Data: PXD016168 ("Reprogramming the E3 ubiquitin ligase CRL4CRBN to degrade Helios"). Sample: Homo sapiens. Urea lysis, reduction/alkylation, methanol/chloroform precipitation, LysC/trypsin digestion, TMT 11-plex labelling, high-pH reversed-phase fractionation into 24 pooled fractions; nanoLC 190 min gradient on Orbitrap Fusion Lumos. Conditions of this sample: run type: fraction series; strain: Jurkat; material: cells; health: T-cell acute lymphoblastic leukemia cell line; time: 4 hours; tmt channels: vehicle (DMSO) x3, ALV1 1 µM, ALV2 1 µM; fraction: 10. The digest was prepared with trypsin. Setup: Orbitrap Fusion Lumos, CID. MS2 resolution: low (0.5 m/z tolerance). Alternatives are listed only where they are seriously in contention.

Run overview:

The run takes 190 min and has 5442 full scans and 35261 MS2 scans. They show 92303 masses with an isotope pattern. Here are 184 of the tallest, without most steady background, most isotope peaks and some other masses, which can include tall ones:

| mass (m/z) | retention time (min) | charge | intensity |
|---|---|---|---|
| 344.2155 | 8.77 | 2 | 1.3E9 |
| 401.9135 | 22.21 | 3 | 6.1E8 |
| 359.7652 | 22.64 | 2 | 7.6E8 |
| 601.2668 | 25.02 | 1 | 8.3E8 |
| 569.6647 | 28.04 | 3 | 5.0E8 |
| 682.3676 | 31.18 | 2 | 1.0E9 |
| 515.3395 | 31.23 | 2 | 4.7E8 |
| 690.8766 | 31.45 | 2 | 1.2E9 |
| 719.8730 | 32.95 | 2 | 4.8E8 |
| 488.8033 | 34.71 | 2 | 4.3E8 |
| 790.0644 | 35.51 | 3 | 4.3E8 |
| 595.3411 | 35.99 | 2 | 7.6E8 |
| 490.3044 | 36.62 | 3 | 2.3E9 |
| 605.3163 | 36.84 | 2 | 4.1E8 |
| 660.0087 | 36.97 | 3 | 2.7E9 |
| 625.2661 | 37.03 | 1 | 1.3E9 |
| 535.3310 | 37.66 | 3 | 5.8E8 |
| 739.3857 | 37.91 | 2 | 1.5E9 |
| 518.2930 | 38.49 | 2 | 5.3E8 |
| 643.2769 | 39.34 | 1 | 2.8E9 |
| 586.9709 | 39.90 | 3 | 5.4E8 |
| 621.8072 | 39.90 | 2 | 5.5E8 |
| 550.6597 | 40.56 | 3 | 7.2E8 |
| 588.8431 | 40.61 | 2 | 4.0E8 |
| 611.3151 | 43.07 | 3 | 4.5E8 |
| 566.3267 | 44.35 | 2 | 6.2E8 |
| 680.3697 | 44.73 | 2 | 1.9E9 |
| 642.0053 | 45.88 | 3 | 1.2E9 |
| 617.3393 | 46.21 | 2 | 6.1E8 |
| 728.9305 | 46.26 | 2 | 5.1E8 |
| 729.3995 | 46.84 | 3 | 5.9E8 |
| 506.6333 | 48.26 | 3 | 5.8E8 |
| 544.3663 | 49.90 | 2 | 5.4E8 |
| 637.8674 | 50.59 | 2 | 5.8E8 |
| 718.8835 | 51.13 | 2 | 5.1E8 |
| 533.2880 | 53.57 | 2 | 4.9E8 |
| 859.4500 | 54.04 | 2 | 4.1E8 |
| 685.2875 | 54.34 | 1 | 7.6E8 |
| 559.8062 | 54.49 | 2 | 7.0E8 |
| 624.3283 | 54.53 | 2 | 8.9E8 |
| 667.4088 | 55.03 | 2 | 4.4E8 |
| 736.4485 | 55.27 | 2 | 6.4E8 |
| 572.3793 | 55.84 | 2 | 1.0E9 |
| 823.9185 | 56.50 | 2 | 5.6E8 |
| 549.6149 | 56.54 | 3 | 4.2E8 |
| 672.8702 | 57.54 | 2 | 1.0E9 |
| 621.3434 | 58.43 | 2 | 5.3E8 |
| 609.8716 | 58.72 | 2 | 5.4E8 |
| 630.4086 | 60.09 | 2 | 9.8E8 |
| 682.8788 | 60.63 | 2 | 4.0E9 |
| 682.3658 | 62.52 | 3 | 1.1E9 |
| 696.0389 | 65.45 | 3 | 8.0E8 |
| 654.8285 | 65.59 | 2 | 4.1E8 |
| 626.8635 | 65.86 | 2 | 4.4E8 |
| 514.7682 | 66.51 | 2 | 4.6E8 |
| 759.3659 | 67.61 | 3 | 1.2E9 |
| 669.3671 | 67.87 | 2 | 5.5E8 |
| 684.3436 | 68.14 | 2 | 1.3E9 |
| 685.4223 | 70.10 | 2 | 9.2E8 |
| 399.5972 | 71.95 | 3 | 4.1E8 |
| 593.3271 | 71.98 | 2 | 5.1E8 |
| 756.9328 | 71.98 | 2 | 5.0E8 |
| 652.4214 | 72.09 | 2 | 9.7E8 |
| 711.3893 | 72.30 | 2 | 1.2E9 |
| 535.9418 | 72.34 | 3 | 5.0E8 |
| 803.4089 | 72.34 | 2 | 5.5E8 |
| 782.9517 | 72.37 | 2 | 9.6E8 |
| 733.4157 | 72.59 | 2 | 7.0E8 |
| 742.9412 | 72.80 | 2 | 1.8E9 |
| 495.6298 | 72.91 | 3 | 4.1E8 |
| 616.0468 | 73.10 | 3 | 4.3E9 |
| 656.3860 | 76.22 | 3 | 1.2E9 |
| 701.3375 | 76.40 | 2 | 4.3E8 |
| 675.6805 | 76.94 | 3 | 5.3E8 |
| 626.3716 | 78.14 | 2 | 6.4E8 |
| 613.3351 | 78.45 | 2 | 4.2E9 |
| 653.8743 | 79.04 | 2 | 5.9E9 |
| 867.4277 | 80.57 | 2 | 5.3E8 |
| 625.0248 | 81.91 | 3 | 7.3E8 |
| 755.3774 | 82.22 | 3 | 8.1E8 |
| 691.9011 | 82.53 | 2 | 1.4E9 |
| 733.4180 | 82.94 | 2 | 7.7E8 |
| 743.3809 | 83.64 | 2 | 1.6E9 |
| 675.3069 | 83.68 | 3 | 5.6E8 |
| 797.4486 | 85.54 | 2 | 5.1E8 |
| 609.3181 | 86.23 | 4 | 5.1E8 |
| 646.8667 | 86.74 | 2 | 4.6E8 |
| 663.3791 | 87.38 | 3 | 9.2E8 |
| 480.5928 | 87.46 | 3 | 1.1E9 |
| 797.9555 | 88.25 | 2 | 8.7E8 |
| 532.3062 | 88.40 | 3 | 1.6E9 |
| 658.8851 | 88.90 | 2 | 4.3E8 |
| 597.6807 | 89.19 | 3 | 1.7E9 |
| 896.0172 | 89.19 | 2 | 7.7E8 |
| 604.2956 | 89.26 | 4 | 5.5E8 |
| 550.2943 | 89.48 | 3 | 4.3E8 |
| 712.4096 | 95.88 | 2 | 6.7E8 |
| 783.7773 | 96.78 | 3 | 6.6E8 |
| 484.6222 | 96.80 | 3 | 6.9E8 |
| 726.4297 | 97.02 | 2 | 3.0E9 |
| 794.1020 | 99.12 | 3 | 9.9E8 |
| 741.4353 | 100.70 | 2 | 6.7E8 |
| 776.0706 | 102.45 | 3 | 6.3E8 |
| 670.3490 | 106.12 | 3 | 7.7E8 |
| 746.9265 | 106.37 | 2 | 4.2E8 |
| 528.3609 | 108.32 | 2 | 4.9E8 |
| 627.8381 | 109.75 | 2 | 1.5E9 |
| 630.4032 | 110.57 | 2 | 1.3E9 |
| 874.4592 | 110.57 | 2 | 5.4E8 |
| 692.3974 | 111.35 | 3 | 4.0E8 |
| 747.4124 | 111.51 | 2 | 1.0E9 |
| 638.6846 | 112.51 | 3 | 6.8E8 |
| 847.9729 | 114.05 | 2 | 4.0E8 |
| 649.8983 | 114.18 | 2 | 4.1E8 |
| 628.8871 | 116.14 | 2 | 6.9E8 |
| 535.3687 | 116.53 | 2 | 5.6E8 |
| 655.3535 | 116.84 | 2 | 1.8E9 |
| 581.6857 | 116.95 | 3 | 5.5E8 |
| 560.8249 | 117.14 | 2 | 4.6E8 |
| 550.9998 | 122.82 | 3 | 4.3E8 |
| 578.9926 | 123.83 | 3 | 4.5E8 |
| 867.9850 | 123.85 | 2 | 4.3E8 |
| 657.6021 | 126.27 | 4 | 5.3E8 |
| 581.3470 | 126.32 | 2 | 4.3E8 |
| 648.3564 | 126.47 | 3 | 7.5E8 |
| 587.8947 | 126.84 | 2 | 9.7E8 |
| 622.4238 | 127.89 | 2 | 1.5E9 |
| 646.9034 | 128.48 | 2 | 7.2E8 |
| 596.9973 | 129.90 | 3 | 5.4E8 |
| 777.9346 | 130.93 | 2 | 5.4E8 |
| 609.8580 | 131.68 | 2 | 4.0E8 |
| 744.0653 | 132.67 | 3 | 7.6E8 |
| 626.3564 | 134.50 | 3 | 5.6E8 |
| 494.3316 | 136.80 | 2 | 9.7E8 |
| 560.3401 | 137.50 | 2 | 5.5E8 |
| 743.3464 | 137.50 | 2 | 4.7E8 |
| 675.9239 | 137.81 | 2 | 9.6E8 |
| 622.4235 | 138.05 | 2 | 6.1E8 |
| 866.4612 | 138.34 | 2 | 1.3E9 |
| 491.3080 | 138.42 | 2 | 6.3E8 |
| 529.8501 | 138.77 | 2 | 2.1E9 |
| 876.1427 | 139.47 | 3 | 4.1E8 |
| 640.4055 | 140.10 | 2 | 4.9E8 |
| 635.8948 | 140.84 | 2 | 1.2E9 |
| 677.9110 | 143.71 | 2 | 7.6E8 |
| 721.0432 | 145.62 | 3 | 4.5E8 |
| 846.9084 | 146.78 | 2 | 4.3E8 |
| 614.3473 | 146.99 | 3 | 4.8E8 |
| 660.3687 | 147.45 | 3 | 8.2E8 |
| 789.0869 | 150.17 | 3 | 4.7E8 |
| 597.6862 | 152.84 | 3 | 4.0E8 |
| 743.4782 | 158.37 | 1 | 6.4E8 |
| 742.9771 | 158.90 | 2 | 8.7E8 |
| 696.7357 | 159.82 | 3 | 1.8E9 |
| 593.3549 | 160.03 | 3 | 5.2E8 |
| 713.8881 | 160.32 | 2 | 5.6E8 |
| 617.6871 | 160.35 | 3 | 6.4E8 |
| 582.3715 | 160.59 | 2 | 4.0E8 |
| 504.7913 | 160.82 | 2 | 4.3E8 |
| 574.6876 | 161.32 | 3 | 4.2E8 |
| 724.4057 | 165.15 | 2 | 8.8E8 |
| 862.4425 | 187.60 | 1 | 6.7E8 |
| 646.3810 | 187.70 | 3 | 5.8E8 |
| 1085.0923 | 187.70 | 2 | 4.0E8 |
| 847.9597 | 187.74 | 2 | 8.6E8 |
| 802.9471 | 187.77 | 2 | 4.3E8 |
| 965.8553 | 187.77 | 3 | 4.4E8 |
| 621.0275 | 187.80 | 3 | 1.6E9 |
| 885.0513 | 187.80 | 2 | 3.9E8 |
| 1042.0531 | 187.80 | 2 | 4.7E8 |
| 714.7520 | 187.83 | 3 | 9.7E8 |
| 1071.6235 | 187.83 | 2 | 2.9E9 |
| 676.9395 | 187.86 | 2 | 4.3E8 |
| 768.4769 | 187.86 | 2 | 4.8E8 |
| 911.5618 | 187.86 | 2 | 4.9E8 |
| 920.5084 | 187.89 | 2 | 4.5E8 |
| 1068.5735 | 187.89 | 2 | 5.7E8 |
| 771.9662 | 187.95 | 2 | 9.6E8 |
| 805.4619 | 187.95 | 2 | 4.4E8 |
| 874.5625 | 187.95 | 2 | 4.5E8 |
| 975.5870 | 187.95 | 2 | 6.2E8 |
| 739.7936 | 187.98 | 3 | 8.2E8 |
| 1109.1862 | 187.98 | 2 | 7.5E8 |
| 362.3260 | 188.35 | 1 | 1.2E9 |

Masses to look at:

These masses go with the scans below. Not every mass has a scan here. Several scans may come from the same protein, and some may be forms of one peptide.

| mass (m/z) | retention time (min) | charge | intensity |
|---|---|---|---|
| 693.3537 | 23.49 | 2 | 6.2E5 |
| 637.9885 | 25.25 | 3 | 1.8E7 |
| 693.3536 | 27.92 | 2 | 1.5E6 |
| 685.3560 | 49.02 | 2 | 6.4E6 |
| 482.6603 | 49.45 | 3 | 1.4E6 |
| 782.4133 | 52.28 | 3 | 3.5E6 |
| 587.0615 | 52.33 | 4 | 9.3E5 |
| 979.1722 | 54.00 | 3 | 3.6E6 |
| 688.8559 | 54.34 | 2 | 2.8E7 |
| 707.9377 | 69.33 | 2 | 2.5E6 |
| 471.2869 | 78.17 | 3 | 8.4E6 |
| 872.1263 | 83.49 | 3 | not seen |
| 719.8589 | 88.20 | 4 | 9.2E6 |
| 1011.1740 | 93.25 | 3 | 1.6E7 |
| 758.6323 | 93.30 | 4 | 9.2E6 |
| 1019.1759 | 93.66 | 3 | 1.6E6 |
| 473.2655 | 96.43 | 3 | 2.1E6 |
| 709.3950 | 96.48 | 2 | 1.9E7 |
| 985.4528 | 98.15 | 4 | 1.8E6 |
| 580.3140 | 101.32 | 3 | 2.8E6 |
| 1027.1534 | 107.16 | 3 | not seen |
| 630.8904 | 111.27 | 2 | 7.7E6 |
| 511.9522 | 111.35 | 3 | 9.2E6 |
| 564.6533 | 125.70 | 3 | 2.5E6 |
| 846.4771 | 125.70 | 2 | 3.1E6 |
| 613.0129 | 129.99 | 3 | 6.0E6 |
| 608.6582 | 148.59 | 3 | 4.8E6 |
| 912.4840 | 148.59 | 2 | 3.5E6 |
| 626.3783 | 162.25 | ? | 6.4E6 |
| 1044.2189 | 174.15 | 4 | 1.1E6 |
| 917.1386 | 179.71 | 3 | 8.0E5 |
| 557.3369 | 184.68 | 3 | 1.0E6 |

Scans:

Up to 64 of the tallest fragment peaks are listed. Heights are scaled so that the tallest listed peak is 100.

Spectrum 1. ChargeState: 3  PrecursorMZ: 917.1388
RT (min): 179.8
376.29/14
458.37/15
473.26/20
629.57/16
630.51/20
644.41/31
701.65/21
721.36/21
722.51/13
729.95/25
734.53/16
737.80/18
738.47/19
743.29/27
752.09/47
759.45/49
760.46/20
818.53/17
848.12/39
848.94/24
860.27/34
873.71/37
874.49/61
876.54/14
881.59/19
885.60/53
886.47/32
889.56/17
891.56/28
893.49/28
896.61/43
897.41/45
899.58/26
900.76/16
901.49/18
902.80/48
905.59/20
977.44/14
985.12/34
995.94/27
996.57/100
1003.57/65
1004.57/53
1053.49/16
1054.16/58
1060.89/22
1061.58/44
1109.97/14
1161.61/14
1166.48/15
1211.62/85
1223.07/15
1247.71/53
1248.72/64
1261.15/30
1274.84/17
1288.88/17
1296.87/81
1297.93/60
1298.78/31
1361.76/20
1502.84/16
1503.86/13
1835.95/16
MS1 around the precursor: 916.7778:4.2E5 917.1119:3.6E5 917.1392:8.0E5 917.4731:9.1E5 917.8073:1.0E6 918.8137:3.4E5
Explained peaks:
y8+: 1003.57
y10+: 1247.71
y19++: 1053.49
b3+: 644.41
b4+: 759.45
b5++: 458.37
b11++: 701.65
b12+: 1502.84
b12++: 752.09
b14++: 873.71
b17++: 1060.89
b18++: 1109.97
b19++: 1166.48
b20++: 1223.07
y7-NH3+: 889.56
y5+ or b9++: 629.57
y6+ or b12-H2O++: 743.29
b4+ 13C: 760.46
y8+ 13C: 1004.57
b12+ 13C: 1503.86
Rank 1: (+229.16)-VWEDRPSSAGSTPFPYNPLIMR
Probability correct: 0.99

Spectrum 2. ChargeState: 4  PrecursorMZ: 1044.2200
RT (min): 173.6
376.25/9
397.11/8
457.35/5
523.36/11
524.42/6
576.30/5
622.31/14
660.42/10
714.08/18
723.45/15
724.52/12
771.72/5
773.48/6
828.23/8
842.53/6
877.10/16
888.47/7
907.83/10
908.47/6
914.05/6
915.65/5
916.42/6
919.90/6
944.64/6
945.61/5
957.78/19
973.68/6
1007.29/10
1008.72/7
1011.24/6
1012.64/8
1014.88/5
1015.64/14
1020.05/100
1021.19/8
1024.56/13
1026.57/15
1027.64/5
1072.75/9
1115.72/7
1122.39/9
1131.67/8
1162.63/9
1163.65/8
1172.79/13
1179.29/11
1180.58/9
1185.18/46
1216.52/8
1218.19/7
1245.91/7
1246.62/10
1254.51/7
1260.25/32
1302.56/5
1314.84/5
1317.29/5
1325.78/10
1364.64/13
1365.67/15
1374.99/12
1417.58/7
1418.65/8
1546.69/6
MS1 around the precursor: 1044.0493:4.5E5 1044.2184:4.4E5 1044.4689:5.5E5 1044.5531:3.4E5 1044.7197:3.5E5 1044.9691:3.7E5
Explained peaks: none made
Rank 1: none found

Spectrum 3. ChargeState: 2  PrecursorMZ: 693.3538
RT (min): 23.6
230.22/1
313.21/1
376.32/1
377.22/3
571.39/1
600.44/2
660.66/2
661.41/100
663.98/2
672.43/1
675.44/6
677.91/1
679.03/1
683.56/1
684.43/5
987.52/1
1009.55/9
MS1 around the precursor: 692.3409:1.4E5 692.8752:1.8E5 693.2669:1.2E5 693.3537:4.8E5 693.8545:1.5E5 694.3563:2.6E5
Explained peaks:
y1+: 376.32
y7+: 1009.55
b1+: 377.22
p-H2O++: 684.43
Rank 1: (+229.16)-M(+15.99)PSAMC(+57.02)SK(+229.16)
Probability correct: 0.90

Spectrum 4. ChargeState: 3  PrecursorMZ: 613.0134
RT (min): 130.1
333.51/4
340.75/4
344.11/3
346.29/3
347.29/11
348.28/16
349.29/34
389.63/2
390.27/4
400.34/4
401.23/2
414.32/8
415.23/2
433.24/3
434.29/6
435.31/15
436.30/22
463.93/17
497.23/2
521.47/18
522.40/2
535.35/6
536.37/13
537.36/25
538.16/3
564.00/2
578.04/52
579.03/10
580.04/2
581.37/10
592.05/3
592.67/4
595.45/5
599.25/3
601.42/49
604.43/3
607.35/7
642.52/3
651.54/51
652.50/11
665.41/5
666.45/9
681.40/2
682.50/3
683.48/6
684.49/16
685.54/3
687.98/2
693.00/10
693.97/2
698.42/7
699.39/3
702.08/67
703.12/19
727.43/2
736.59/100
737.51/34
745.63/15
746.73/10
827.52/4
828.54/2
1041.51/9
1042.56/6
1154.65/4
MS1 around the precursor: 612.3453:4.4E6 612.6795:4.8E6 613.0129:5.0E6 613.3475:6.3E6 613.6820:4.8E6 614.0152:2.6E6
Explained peaks: none made
Rank 1: unidentified

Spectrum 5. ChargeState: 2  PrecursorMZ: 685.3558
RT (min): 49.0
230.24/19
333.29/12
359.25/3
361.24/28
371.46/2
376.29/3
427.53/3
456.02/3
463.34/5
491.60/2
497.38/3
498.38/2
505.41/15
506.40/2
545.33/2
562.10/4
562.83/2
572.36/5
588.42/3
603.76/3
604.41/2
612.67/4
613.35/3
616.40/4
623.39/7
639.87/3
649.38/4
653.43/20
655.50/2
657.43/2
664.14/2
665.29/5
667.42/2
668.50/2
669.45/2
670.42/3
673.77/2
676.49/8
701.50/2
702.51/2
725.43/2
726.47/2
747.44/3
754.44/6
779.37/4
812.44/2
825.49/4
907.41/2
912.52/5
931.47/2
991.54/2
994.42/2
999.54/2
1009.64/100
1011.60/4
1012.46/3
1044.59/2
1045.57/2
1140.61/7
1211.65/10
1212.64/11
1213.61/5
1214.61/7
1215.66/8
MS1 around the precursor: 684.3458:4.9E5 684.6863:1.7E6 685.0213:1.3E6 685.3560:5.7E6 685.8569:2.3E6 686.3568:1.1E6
Against scan 3, the neutral mass is about 16.00 Da lighter. The peaks in common include that scan's y1+ and y7+. Shifted by that mass: scan 3's b1+ to 361.24.
Explained peaks:
y1+: 376.29
y2+: 463.34
y3+: 623.39
y4+: 754.44
y5+: 825.49
y6+: 912.52
y7+: 1009.64
y7++: 505.41
b1+: 361.24
b3+: 545.33
b4+: 616.40
b5+: 747.44
b6+: 907.41
b7+: 994.42
y1-NH3+: 359.25
a1+: 333.29
a4+: 588.42
p-H2O++: 676.49
Rank 1: (+229.16)-MPSAMC(+57.02)SK(+229.16)
Probability correct: 0.99

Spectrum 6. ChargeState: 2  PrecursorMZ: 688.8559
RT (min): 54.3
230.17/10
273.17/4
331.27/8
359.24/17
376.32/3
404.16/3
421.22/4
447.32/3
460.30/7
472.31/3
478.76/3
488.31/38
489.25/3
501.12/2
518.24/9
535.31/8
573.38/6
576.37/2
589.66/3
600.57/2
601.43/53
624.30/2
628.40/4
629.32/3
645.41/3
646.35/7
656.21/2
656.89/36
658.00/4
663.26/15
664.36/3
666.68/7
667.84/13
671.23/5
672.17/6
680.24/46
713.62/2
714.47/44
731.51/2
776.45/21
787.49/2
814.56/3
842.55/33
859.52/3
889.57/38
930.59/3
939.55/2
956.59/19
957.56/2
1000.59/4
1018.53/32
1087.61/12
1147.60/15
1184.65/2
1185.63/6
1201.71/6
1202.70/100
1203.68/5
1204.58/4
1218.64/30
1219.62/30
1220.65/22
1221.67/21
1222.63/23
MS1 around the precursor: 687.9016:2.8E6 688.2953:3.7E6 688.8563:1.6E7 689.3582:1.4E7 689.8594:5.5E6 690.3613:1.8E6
Explained peaks:
y3+: 421.22
y4+: 535.31
y5+: 663.26
y6+: 776.45
y7+: 889.57
y8+: 1018.53
b1+: 359.24
b2+: 488.31
b3+: 601.43
b4+: 714.47
b5+: 842.55
b6+: 956.59
b7+: 1087.61
b8+: 1202.70
y2-NH3+: 273.17
y3-NH3+: 404.16
y4-NH3+: 518.24
y5-H2O+: 645.41
y5-NH3+: 646.35
y8-H2O+: 1000.59
b6-NH3+: 939.55
b8-H2O+: 1184.65
b8-NH3+: 1185.63
a1+: 331.27
a2+: 460.30
a3+: 573.38
a5+: 814.56
p-H2O++: 680.24
b2+ 13C: 489.25
y5+ 13C: 664.36
b6+ 13C: 957.56
b8+ 13C: 1203.68
Rank 1: (+229.16)-EELIQNMDR
Probability correct: 0.99

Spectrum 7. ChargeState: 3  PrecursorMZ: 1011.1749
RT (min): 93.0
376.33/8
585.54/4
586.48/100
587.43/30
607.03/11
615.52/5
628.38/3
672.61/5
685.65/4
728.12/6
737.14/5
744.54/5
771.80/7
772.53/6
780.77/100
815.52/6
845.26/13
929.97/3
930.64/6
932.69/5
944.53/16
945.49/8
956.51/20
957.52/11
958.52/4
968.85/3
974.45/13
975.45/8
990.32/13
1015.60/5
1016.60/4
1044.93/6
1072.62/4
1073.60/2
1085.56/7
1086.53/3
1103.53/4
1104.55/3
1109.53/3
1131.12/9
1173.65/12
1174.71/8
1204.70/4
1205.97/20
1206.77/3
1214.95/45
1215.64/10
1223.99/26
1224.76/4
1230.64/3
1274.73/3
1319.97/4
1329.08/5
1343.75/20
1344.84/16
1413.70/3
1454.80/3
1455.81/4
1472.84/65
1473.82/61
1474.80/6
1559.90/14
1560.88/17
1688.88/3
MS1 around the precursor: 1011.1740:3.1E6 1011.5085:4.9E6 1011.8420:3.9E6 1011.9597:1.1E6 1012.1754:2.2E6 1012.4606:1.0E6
Explained peaks:
y1+: 376.33
y3+: 586.48
y4+: 685.65
y5+: 772.53
y6+: 932.69
y9+: 1204.70
y13+: 1559.90
y13++: 780.77
y14+: 1688.88
y14++: 845.26
y16++: 929.97
b4+: 615.52
b5+: 744.54
b6+: 815.52
b7+: 944.53
b8+: 1015.60
b9+: 1072.62
b10+: 1173.65
b11+: 1230.64
b12+: 1343.75
b13+: 1472.84
b13++: 737.14
b23++: 1223.99
b13-H2O+: 1454.80
b13-H2O++: 728.12
b23-H2O++: 1214.95
y3+ 13C: 587.43
b7+ 13C: 945.49
b8+ 13C: 1016.60
b9+ 13C: 1073.60
b10+ 13C: 1174.71
b12+ 13C: 1344.84
b13+ 13C: 1473.82
y13+ 13C: 1560.88
Rank 1: (+229.16)-DAAQEAEAGTGLEPGSNSGQC(+57.02)SVPLK(+229.16)
Probability correct: 0.99

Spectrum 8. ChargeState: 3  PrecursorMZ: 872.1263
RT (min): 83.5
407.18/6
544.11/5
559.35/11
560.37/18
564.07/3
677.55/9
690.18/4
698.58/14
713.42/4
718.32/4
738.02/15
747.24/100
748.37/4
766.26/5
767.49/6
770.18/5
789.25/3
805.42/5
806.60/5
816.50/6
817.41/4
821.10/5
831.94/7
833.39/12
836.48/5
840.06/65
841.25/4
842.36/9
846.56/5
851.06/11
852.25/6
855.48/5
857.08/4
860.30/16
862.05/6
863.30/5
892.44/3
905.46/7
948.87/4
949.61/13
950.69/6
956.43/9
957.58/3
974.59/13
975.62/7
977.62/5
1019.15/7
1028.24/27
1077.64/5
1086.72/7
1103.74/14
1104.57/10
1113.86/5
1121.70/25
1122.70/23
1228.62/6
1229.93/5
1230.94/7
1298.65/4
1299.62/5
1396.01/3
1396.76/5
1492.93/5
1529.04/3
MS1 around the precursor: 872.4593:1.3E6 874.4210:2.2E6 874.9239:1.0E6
Explained peaks:
y3+: 560.37
y8+: 949.61
y9+: 1086.72
y11+: 1298.65
y12++: 698.58
y13+: 1492.93
y13++: 747.24
y17++: 956.43
y19++: 1028.24
b3+: 559.35
b6+: 816.50
b8+: 974.59
b9+: 1121.70
b14++: 833.39
y13-H2O++: 738.02
b7-H2O+: 855.48
b9-H2O+: 1103.74
b6+ 13C: 817.41
y8+ 13C: 950.69
b9-H2O+ 13C: 1104.57
Rank 1: (+229.16)-TLDSGIGTFPPPDHGSSGTPSK(+229.16) at M+1
Probability correct: 0.99

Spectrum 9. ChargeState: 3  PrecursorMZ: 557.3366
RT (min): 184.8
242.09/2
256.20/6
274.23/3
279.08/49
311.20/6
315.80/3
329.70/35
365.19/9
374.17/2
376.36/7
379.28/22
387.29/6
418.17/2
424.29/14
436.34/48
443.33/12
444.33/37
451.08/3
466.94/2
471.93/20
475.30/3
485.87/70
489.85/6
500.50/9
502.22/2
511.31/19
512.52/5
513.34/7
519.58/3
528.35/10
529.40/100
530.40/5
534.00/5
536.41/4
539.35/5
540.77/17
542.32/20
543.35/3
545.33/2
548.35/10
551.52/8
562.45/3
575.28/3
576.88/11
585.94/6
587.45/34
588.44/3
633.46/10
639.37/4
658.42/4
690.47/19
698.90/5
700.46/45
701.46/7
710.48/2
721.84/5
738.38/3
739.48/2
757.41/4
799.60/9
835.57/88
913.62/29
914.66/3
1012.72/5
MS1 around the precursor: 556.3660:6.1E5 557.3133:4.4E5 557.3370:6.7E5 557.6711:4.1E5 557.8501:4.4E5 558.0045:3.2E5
Explained peaks:
y2+: 274.23
y3+: 387.29
y4+: 500.50
y5+: 587.45
y6+: 700.46
y7+: 799.60
y8+: 913.62
y9+: 1012.72
b2+: 374.17
b3+: 511.31
b4+: 658.42
b4++: 329.70
b5+: 757.41
b5++: 379.28
b6++: 436.34
b7++: 485.87
b8++: 542.32
b9++: 585.94
b11++: 698.90
b9-H2O++: 576.88
b10-H2O++: 633.46
p-H2O+++: 551.52
y5+ 13C: 588.44
y6+ 13C: 701.46
y8+ 13C: 914.66
Rank 1: (+229.16)-SGHFVNVLSILVR
Probability correct: 0.99

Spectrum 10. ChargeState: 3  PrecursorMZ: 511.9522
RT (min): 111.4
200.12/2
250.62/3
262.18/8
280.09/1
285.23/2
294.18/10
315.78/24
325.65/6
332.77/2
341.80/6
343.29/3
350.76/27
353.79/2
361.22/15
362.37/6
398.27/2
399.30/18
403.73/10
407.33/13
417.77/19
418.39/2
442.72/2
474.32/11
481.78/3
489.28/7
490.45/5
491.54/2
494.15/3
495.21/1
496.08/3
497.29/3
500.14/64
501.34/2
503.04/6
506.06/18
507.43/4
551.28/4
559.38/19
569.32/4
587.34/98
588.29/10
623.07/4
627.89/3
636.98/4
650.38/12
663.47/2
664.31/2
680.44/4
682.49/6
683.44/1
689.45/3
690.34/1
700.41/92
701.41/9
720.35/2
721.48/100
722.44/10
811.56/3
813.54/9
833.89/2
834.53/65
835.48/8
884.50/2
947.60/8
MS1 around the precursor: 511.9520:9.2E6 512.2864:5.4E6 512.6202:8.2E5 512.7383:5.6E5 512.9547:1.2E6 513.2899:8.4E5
Explained peaks:
y2+: 262.18
y3+: 399.30
y4+: 500.14
y5+: 587.34
y5++: 294.18
y6+: 700.41
y6++: 350.76
y7+: 813.54
y7++: 407.33
y8+: 884.50
y8++: 442.72
b1+: 343.29
b3+: 650.38
b4+: 721.48
b4++: 361.22
b5+: 834.53
b5++: 417.77
b6+: 947.60
b6++: 474.32
b9++: 636.98
b10++: 680.44
y5-H2O+: 569.32
b8-H2O++: 559.38
b9-H2O++: 627.89
p-H2O+++: 506.06
y4+ 13C: 501.34
y5+ 13C: 588.29
y6+ 13C: 701.41
b4+ 13C: 722.44
b5+ 13C: 835.48
Rank 1: (+229.16)-IFC(+57.02)AILSTHSR
Probability correct: 0.99

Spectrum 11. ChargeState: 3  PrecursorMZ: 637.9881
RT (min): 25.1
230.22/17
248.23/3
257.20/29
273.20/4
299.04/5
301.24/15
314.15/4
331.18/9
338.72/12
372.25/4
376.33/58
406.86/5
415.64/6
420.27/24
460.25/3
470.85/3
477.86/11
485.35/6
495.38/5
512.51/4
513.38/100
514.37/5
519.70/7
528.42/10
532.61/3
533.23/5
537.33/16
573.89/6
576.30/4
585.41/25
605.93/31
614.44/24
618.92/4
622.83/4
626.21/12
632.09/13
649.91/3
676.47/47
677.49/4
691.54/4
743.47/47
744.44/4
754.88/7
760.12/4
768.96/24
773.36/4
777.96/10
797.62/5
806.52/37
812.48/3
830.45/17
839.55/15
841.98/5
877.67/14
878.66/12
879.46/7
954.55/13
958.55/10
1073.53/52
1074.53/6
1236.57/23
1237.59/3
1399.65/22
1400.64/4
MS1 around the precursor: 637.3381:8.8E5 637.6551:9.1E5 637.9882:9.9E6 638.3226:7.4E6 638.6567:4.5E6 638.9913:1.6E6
Explained peaks:
y1+: 376.33
y2+: 513.38
y2++: 257.20
y3+: 676.47
y3++: 338.72
y4+: 839.55
y4++: 420.27
y5+: 954.55
y5++: 477.86
y7++: 585.41
y8++: 649.91
y11++: 806.52
b1+: 301.24
b3+: 485.35
b4+: 614.44
b5+: 743.47
b6+: 830.45
b7+: 958.55
b8+: 1073.53
b8++: 537.33
b9+: 1236.57
b9++: 618.92
b10+: 1399.65
b11++: 768.96
y2-H2O+: 495.38
y7-H2O++: 576.30
b6-H2O+: 812.48
b6-H2O++: 406.86
b8-H2O++: 528.42
b10-H2O++: 691.54
a1+: 273.20
p-H2O+++: 632.09
y2+ 13C: 514.37
y3+ 13C: 677.49
b5+ 13C: 744.44
b8+ 13C: 1074.53
b9+ 13C: 1237.59
b10+ 13C: 1400.64
Rank 1: (+229.16)-APSEESQDYYHK(+229.16)
Probability correct: 0.99

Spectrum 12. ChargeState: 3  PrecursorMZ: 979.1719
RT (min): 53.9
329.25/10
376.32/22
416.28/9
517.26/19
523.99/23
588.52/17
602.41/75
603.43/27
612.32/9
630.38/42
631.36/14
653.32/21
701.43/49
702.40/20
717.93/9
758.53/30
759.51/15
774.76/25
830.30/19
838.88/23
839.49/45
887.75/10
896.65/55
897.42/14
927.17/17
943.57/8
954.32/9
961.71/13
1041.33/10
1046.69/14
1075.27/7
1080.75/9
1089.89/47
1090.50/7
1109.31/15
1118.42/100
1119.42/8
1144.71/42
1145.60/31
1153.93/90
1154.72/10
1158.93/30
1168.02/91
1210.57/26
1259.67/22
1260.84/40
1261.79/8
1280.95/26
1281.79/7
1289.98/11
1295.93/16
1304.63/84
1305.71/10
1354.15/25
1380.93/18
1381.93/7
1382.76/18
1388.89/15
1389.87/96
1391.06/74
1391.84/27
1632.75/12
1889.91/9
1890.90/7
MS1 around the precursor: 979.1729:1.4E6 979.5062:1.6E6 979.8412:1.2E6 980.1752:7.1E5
Explained peaks:
y1+: 376.32
y3+: 602.41
y5+: 1046.69
y5++: 523.99
y6++: 588.52
y10++: 838.88
y11++: 896.65
y12++: 954.32
y14++: 1041.33
y15++: 1089.89
y16++: 1118.42
y17++: 1153.93
y18++: 1210.57
y19++: 1260.84
b1+: 329.25
b2+: 416.28
b3+: 517.26
b5+: 701.43
b6+: 758.53
b10+: 1144.71
b11+: 1259.67
b18++: 1168.02
b20++: 1280.95
y15-H2O++: 1080.75
b4-H2O+: 612.32
b4+ or b11++: 630.38
y7+ or y20++: 1304.63
b16+ or y12-NH3+: 1889.91
y3+ 13C: 603.43
b5+ 13C: 702.40
b6+ 13C: 759.51
b10+ 13C: 1145.60
Rank 1: (+229.16)-VSTLAGPSSDDENEEESK(+229.16)PEK(+229.16)
Probability correct: 0.99

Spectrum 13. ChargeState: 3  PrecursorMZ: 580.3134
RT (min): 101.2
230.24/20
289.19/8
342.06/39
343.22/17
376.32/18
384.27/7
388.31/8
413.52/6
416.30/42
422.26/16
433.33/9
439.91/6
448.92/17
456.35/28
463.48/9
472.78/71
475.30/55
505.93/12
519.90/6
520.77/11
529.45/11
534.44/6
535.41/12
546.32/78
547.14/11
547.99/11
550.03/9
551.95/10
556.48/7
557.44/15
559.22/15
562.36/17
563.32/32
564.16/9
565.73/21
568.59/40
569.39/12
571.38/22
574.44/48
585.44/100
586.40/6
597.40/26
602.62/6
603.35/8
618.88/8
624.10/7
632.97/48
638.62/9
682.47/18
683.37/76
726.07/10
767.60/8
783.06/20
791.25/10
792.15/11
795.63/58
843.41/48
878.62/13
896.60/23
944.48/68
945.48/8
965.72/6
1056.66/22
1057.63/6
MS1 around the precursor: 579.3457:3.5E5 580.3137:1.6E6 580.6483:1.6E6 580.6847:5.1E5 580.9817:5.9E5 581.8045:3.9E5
Explained peaks:
y2+: 289.19
y3+: 475.30
y4+: 546.32
y5+: 683.37
y6+: 843.41
y6++: 422.26
y7+: 944.48
y7++: 472.78
y8++: 529.45
b2+: 456.35
b3+: 585.44
b4+: 682.47
b5+: 795.63
b6+: 896.60
b6++: 448.92
b7+: 1056.66
b8++: 597.40
b9++: 632.97
b10++: 726.07
b11++: 783.06
b6-H2O+: 878.62
b6-H2O++: 439.91
b7-H2O++: 519.90
b9-H2O++: 624.10
a3+: 557.44
a5+: 767.60
p-H2O+++: 574.44
y4+ 13C: 547.14
b3+ 13C: 586.40
y7+ 13C: 945.48
Rank 1: (+229.16)-LLEPITC(+57.02)HAWNR
Probability correct: 0.99

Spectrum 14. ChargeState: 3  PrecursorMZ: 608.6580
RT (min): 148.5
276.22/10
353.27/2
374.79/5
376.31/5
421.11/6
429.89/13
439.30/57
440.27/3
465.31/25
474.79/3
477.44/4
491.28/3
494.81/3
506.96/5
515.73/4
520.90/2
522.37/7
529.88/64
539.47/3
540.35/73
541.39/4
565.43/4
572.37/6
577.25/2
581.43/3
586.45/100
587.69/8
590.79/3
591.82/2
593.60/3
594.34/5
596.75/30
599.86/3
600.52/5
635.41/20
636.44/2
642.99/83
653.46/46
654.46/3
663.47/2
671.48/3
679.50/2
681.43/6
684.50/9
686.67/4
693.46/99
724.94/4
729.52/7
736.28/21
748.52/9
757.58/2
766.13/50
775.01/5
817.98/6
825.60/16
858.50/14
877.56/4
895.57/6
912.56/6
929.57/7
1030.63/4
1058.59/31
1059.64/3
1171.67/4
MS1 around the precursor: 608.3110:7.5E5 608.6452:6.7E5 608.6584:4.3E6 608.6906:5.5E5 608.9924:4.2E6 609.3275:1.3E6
Explained peaks:
y2+: 276.22
y3+: 439.30
y4+: 540.35
y5+: 653.46
y7+: 895.57
b3+: 600.52
b4+: 729.52
b5+: 858.50
b5++: 429.89
b6+: 929.57
b6++: 465.31
b7+: 1058.59
b7++: 529.88
b8+: 1171.67
b8++: 586.45
b9++: 642.99
b10++: 693.46
b11++: 775.01
b12++: 825.60
y4-H2O+: 522.37
y5-H2O+: 635.41
y6-H2O+: 748.52
y7-H2O+: 877.56
b6-NH3+: 912.56
b10-H2O++: 684.50
b11-H2O++: 766.13
a3+: 572.37
y3+ 13C: 440.27
y4+ 13C: 541.39
y5+ 13C: 654.46
b7+ 13C: 1059.64
Rank 1: (+229.16)-LEQEEAELLTYTR
Probability correct: 0.99

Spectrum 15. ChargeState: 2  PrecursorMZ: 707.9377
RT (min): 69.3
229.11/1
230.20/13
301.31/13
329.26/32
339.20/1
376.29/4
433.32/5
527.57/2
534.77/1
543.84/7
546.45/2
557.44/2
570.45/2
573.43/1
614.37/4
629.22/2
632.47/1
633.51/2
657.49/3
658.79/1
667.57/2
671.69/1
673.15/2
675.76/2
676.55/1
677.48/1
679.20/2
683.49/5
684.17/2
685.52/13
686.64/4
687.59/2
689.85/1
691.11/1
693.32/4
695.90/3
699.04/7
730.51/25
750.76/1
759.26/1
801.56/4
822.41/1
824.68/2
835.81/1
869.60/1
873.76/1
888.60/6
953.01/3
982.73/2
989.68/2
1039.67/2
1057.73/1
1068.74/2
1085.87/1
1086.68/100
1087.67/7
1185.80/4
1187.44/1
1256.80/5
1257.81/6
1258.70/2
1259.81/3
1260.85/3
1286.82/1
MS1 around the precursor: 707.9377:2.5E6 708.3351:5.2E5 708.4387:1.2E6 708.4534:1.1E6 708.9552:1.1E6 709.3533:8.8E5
Explained peaks:
y1+: 376.29
y2+: 433.32
y3+: 546.45
y5+: 730.51
y6+: 801.56
y7+: 888.60
y8+: 989.68
y9+: 1086.68
y9++: 543.84
b1+: 329.26
b4+: 614.37
b5+: 685.52
b8+: 982.73
b9+: 1039.67
y9-H2O+: 1068.74
b5-H2O+: 667.57
a1+: 301.31
a5+: 657.49
p-H2O++: 699.04
b5+ 13C: 686.64
y9+ 13C: 1087.67
Rank 1: (+229.16)-VPTSAPSLGK(+229.16)
Probability correct: 0.99

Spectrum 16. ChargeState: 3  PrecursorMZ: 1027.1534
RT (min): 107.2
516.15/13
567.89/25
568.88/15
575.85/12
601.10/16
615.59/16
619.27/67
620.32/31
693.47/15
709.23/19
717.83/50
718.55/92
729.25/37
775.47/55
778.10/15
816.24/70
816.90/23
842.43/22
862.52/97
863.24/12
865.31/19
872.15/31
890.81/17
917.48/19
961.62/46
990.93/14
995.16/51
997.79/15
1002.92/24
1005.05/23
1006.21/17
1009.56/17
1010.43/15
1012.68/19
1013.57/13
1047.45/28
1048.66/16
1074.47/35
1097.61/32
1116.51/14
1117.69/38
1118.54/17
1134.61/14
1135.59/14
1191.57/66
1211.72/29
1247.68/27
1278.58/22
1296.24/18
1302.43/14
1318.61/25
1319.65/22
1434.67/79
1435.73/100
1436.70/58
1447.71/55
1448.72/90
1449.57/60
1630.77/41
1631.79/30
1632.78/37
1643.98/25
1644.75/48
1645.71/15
Explained peaks:
y6+: 693.47
y8+: 865.31
y9+: 1012.68
y13+: 1434.67
y13++: 717.83
y15+: 1630.77
y15++: 816.24
b3+: 619.27
b7+: 1047.45
b8+: 1134.61
b8++: 567.89
b9+: 1247.68
b10+: 1318.61
b11+: 1447.71
b8-H2O+: 1116.51
b3+ 13C: 620.32
y9+ 13C: 1013.57
b10+ 13C: 1319.65
y15+ 13C: 1631.79
Rank 1: (+229.16)-EEMPSEDSLAEPVPTSHFTAC(+57.02)GSLTR at M+2
Probability correct: 0.90

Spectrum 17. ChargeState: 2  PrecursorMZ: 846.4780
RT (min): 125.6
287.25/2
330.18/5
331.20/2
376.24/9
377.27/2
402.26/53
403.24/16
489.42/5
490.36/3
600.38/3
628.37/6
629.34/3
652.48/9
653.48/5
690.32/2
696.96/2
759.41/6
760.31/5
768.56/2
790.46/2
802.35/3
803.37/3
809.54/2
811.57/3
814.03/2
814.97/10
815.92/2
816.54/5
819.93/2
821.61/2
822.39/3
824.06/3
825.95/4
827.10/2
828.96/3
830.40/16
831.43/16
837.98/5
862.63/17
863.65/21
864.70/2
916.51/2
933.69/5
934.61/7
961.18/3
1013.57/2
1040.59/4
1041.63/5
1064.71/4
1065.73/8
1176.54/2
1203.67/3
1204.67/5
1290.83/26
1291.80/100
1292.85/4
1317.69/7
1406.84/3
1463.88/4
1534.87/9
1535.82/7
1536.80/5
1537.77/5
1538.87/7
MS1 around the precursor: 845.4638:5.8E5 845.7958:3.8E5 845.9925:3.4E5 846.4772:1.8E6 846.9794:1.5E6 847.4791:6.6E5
Explained peaks:
y1+: 376.24
y2+: 489.42
y3+: 652.48
y5+: 862.63
y6+: 933.69
y7+: 1064.71
y9+: 1290.83
b1+: 287.25
b2+: 402.26
b4+: 628.37
b5+: 759.41
b6+: 830.40
b8+: 1040.59
b9+: 1203.67
a4+: 600.38
y1+ 13C: 377.27
b2+ 13C: 403.24
b4+ 13C: 629.34
y3+ 13C: 653.48
Rank 1: (+229.16)-GDPEMAPIYLK(+229.16)
Probability correct: 0.99

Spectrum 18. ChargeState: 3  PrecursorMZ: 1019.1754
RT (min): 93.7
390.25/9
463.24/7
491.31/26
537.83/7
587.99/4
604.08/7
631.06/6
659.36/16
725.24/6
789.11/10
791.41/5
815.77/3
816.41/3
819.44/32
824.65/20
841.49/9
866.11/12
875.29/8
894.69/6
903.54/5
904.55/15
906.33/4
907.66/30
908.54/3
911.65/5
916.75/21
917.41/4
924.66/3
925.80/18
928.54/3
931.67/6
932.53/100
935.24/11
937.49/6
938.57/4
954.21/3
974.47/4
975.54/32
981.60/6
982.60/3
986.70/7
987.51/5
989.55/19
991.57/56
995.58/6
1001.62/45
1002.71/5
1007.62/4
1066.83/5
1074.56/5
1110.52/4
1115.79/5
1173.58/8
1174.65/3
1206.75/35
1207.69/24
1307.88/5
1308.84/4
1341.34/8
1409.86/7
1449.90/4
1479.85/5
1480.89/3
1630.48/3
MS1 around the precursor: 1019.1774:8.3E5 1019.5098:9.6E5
Explained peaks:
y6+: 924.66
y7+: 981.60
y9+: 1206.75
y9++: 604.08
y10+: 1307.88
y12+: 1479.85
y17++: 991.57
b3+: 491.31
b8+: 937.49
b9+: 1074.56
b9++: 537.83
b10+: 1173.58
b11++: 631.06
b12++: 659.36
b14++: 789.11
b15++: 824.65
b17++: 925.80
y5-H2O+: 819.44
b16-H2O++: 866.11
b8+ 13C: 938.57
y7+ 13C: 982.60
b10+ 13C: 1174.65
y9+ 13C: 1207.69
y10+ 13C: 1308.84
y12+ 13C: 1480.89
Rank 1: (+229.16)-FGGSGGMNHVSGMQATTPQGSNYALK(+229.16)
Probability correct: 0.99

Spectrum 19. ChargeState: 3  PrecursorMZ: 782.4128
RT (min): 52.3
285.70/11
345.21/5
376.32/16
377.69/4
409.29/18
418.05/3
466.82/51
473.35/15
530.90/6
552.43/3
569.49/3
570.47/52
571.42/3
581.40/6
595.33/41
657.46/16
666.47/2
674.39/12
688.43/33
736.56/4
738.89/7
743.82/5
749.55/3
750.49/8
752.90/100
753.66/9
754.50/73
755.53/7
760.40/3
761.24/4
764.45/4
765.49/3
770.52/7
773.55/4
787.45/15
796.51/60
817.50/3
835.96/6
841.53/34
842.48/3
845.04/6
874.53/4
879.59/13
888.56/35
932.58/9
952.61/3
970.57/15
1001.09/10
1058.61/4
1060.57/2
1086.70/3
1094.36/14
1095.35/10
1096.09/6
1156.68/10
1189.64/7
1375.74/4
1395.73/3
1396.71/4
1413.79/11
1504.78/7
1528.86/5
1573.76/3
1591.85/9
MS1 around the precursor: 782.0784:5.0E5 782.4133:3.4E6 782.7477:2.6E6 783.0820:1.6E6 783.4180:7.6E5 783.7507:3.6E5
Explained peaks:
y1+: 376.32
y2+: 473.35
y3+: 570.47
y3++: 285.70
y4+: 657.46
y5+: 754.50
y5++: 377.69
y6+: 841.53
y7+: 970.57
y8+: 1156.68
y10+: 1413.79
y11+: 1528.86
y13++: 1001.09
b1+: 345.21
b3+: 817.50
b3++: 409.29
b4+: 932.58
b4++: 466.82
b5+: 1060.57
b5++: 530.90
b6+: 1189.64
b6++: 595.33
b7+: 1375.74
b7++: 688.43
b8+: 1504.78
b8++: 752.90
b9+: 1591.85
b9++: 796.51
b10++: 845.04
b11++: 888.56
y3-H2O+: 552.43
y5-H2O+: 736.56
y7-H2O+: 952.61
y10-H2O+: 1395.73
y10-NH3+: 1396.71
b9-H2O+: 1573.76
b9-H2O++: 787.45
b10-H2O++: 835.96
b11-H2O++: 879.59
a2+: 674.39
y3+ 13C: 571.42
y5+ 13C: 755.53
y6+ 13C: 842.48
Rank 1: (+229.16)-DK(+229.16)DDQEWESPSPPK(+229.16)
Probability correct: 0.99

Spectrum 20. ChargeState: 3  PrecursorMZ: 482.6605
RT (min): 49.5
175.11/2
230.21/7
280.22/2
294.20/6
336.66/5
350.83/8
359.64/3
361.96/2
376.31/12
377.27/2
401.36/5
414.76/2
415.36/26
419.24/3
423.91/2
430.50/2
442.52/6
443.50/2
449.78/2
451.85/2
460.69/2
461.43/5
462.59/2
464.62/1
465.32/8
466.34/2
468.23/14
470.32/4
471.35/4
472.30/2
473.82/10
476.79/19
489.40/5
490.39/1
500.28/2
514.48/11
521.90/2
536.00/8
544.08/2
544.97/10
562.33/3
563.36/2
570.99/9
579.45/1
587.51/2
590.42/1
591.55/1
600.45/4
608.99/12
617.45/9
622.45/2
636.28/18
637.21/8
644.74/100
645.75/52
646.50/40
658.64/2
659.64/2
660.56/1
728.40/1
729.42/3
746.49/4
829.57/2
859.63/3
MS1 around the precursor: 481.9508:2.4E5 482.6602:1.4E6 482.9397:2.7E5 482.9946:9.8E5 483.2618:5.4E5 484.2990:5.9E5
Explained peaks:
y1+: 376.31
y2+: 489.40
y4+: 617.45
b3++: 415.36
y4-NH3+: 600.45
p-H2O+++: 476.79
y1+ 13C: 377.27
y2+ 13C: 490.39
Rank 1: (+229.16)-EIK(+229.16)GALK(+229.16)
Probability correct: 0.75

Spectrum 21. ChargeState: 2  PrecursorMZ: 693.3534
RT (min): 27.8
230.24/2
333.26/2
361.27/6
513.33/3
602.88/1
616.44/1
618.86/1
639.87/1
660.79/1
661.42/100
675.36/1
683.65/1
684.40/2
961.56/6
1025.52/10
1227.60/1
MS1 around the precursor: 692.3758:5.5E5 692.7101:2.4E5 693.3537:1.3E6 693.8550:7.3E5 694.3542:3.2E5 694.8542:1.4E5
Against scan 5, this peptide measures about 16.00 Da heavier. The peaks in common include scan 5's b1+ and b4+. Shifted by that mass, divided by the ion's charge: scan 5's y7+ to 1025.52, y7++ to 513.33.
Explained peaks:
y7+: 1025.52
y7++: 513.33
b1+: 361.27
b4+: 616.44
a1+: 333.26
Rank 1: (+229.16)-MPSAM(+15.99)C(+57.02)SK(+229.16)
Probability correct: 0.90

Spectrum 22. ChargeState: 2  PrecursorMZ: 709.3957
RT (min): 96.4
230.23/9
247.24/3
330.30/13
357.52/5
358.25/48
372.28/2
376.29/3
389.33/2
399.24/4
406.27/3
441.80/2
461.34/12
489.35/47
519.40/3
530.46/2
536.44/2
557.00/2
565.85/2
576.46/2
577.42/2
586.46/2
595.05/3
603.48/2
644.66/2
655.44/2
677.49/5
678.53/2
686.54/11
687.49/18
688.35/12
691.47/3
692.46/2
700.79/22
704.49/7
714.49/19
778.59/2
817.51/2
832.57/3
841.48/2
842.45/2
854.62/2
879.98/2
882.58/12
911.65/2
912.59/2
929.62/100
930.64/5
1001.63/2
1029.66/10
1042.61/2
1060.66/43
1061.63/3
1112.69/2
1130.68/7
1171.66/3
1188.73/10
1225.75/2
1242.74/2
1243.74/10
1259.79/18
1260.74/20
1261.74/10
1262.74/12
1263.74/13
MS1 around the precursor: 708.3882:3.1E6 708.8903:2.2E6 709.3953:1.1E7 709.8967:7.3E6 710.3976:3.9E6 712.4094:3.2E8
Explained peaks:
y3+: 389.33
y4+: 536.44
y6+: 704.49
y7+: 832.57
y8+: 929.62
y9+: 1060.66
b1+: 358.25
b2+: 489.35
b3+: 586.46
b4+: 714.49
b6+: 882.58
b7+: 1029.66
b8+: 1130.68
b9+: 1243.74
y3-NH3+: 372.28
y4-NH3+: 519.40
y6-NH3+: 687.49
y8-NH3+: 912.59
y9-H2O+: 1042.61
b8-H2O+: 1112.69
b9-H2O+: 1225.75
a1+: 330.30
a2+: 461.34
a7+: 1001.63
a4+ or y6-H2O+: 686.54
p-H2O++: 700.79
y8+ 13C: 930.64
y9+ 13C: 1061.63
Rank 1: (+229.16)-QMPQPAFTLR
Probability correct: 0.99

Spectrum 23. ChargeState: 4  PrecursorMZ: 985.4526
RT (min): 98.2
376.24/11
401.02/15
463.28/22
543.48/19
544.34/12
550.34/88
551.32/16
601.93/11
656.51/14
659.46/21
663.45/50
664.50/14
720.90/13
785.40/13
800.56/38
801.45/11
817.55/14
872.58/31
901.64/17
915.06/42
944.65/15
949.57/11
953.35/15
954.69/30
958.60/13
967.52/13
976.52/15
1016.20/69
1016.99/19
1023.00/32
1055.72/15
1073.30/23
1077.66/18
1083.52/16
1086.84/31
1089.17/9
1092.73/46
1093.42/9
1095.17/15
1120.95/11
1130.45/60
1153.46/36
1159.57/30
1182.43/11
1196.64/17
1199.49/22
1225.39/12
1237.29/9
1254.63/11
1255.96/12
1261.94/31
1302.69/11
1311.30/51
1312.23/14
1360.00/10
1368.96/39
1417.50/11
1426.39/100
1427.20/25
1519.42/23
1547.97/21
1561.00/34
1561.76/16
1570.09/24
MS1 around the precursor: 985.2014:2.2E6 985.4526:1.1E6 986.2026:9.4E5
Explained peaks:
y1+: 376.24
y2+: 463.28
y3+: 550.34
y4+: 663.45
y5+: 800.56
y5++: 401.02
y6+: 901.64
y8++: 601.93
y9++: 659.46
y13++: 817.55
y15++: 954.69
y17++: 1055.72
y25+++: 1023.00
y27+++: 1095.17
y30+++: 1199.49
b6+: 872.58
b8++: 543.48
b11++: 720.90
b14++: 915.06
b15++: 958.60
b16++: 1016.20
b17++: 1073.30
b18++: 1153.46
b19++: 1196.64
b20++: 1225.39
b22++: 1311.30
b23++: 1368.96
b24++: 1426.39
b25++: 1519.42
b26++: 1570.09
b27+++: 1092.73
b28+++: 1130.45
b29+++: 1159.57
b15-H2O++: 949.57
b4+ or b10++: 656.51
y3+ 13C: 551.32
y4+ 13C: 664.50
y5+ 13C: 801.45
Rank 1: (+229.16)-IALESEGRPEEQMESDNC(+57.02)SGGDDDWTHLSSK(+229.16) at M+1
Probability correct: 0.75
Close rivals: (+229.16)-IALESEGRPEEQMESDN(+0.98)C(+57.02)SGGDDDWTHLSSK(+229.16) - 0.10

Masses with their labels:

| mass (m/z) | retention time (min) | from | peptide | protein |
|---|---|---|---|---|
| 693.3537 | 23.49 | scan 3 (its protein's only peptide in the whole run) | (+229.16)-M(+15.99)PSAMC(+57.02)SK(+229.16) | ARHGAP30 (rests on one peptide) |
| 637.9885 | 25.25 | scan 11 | (+229.16)-APSEESQDYYHK(+229.16) | EP400 |
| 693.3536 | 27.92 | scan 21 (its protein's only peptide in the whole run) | (+229.16)-MPSAM(+15.99)C(+57.02)SK(+229.16) | ARHGAP30 (rests on one peptide) |
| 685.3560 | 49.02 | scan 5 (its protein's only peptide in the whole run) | (+229.16)-MPSAMC(+57.02)SK(+229.16) | ARHGAP30 (rests on one peptide) |
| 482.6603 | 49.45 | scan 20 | (+229.16)-EIK(+229.16)GALK(+229.16) (uncertain) | - |
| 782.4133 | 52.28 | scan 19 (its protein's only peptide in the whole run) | (+229.16)-DK(+229.16)DDQEWESPSPPK(+229.16) | DAP (rests on one peptide) |
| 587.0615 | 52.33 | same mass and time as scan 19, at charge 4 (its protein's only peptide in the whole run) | (+229.16)-DK(+229.16)DDQEWESPSPPK(+229.16) | DAP (rests on one peptide) |
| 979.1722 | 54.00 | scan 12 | (+229.16)-VSTLAGPSSDDENEEESK(+229.16)PEK(+229.16) | HECTD1 |
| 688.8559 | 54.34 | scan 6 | (+229.16)-EELIQNMDR | NCOR2 |
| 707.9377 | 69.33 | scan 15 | (+229.16)-VPTSAPSLGK(+229.16) | NCKAP5L |
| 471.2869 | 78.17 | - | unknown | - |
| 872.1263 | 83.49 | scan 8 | (+229.16)-TLDSGIGTFPPPDHGSSGTPSK(+229.16) at M+1 | NCKAP5L |
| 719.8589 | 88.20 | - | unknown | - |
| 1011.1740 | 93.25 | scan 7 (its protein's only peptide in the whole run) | (+229.16)-DAAQEAEAGTGLEPGSNSGQC(+57.02)SVPLK(+229.16) | APTX (rests on one peptide) |
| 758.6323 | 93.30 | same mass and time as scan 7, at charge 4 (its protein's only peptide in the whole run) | (+229.16)-DAAQEAEAGTGLEPGSNSGQC(+57.02)SVPLK(+229.16) | APTX (rests on one peptide) |
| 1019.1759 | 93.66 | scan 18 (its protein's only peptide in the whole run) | (+229.16)-FGGSGGMNHVSGMQATTPQGSNYALK(+229.16) | NCOA2 (rests on one peptide) |
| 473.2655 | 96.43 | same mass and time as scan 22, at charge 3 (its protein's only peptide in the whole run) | (+229.16)-QMPQPAFTLR | CASP10 (or a close relative) (rests on one peptide) |
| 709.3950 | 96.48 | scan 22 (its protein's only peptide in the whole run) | (+229.16)-QMPQPAFTLR | CASP10 (or a close relative) (rests on one peptide) |
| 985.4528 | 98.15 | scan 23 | (+229.16)-IALESEGRPEEQMESDNC(+57.02)SGGDDDWTHLSSK(+229.16) at M+1 (modification uncertain) | SQSTM1 |
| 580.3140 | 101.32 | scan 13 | (+229.16)-LLEPITC(+57.02)HAWNR | ARPC1A |
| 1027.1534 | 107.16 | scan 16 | (+229.16)-EEMPSEDSLAEPVPTSHFTAC(+57.02)GSLTR at M+2 | NCKAP5L |
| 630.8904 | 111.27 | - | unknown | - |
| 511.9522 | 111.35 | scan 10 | (+229.16)-IFC(+57.02)AILSTHSR | EP400 |
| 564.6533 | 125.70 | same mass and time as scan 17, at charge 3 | (+229.16)-GDPEMAPIYLK(+229.16) | HECTD1 |
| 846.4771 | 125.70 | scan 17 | (+229.16)-GDPEMAPIYLK(+229.16) | HECTD1 |
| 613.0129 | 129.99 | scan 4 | unknown | - |
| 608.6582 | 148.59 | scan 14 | (+229.16)-LEQEEAELLTYTR | EP400 |
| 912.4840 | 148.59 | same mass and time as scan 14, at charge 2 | (+229.16)-LEQEEAELLTYTR | EP400 |
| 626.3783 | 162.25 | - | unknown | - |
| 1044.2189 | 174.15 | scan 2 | unknown | - |
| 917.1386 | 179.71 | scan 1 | (+229.16)-VWEDRPSSAGSTPFPYNPLIMR | NCOR2 |
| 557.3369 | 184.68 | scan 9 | (+229.16)-SGHFVNVLSILVR | EP400 |

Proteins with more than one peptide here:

- Scans 1 and 6: 2 peptides of Nuclear receptor corepressor 2 (NCOR2, Q9Y618). These scans cover residues 170-178 and 2446-2467 of its 2514 residues.
- Scans 8, 15 and 16: 3 peptides of Nck-associated protein 5-like (NCKAP5L, Q9HCH0). These scans cover residues 797-806 and 1095-1142 of its 1334 residues.
- Scans 9, 10, 11 and 14: 4 peptides of E1A-binding protein p400 (EP400, Q96L91). These scans cover residues 1280-1291, 1351-1363, 1966-1976 and 2213-2225 of its 3159 residues.
- Scans 12 and 17: 2 peptides of E3 ubiquitin-protein ligase HECTD1 (HECTD1, Q9ULT8). These scans cover residues 512-522 and 624-644 of its 2610 residues.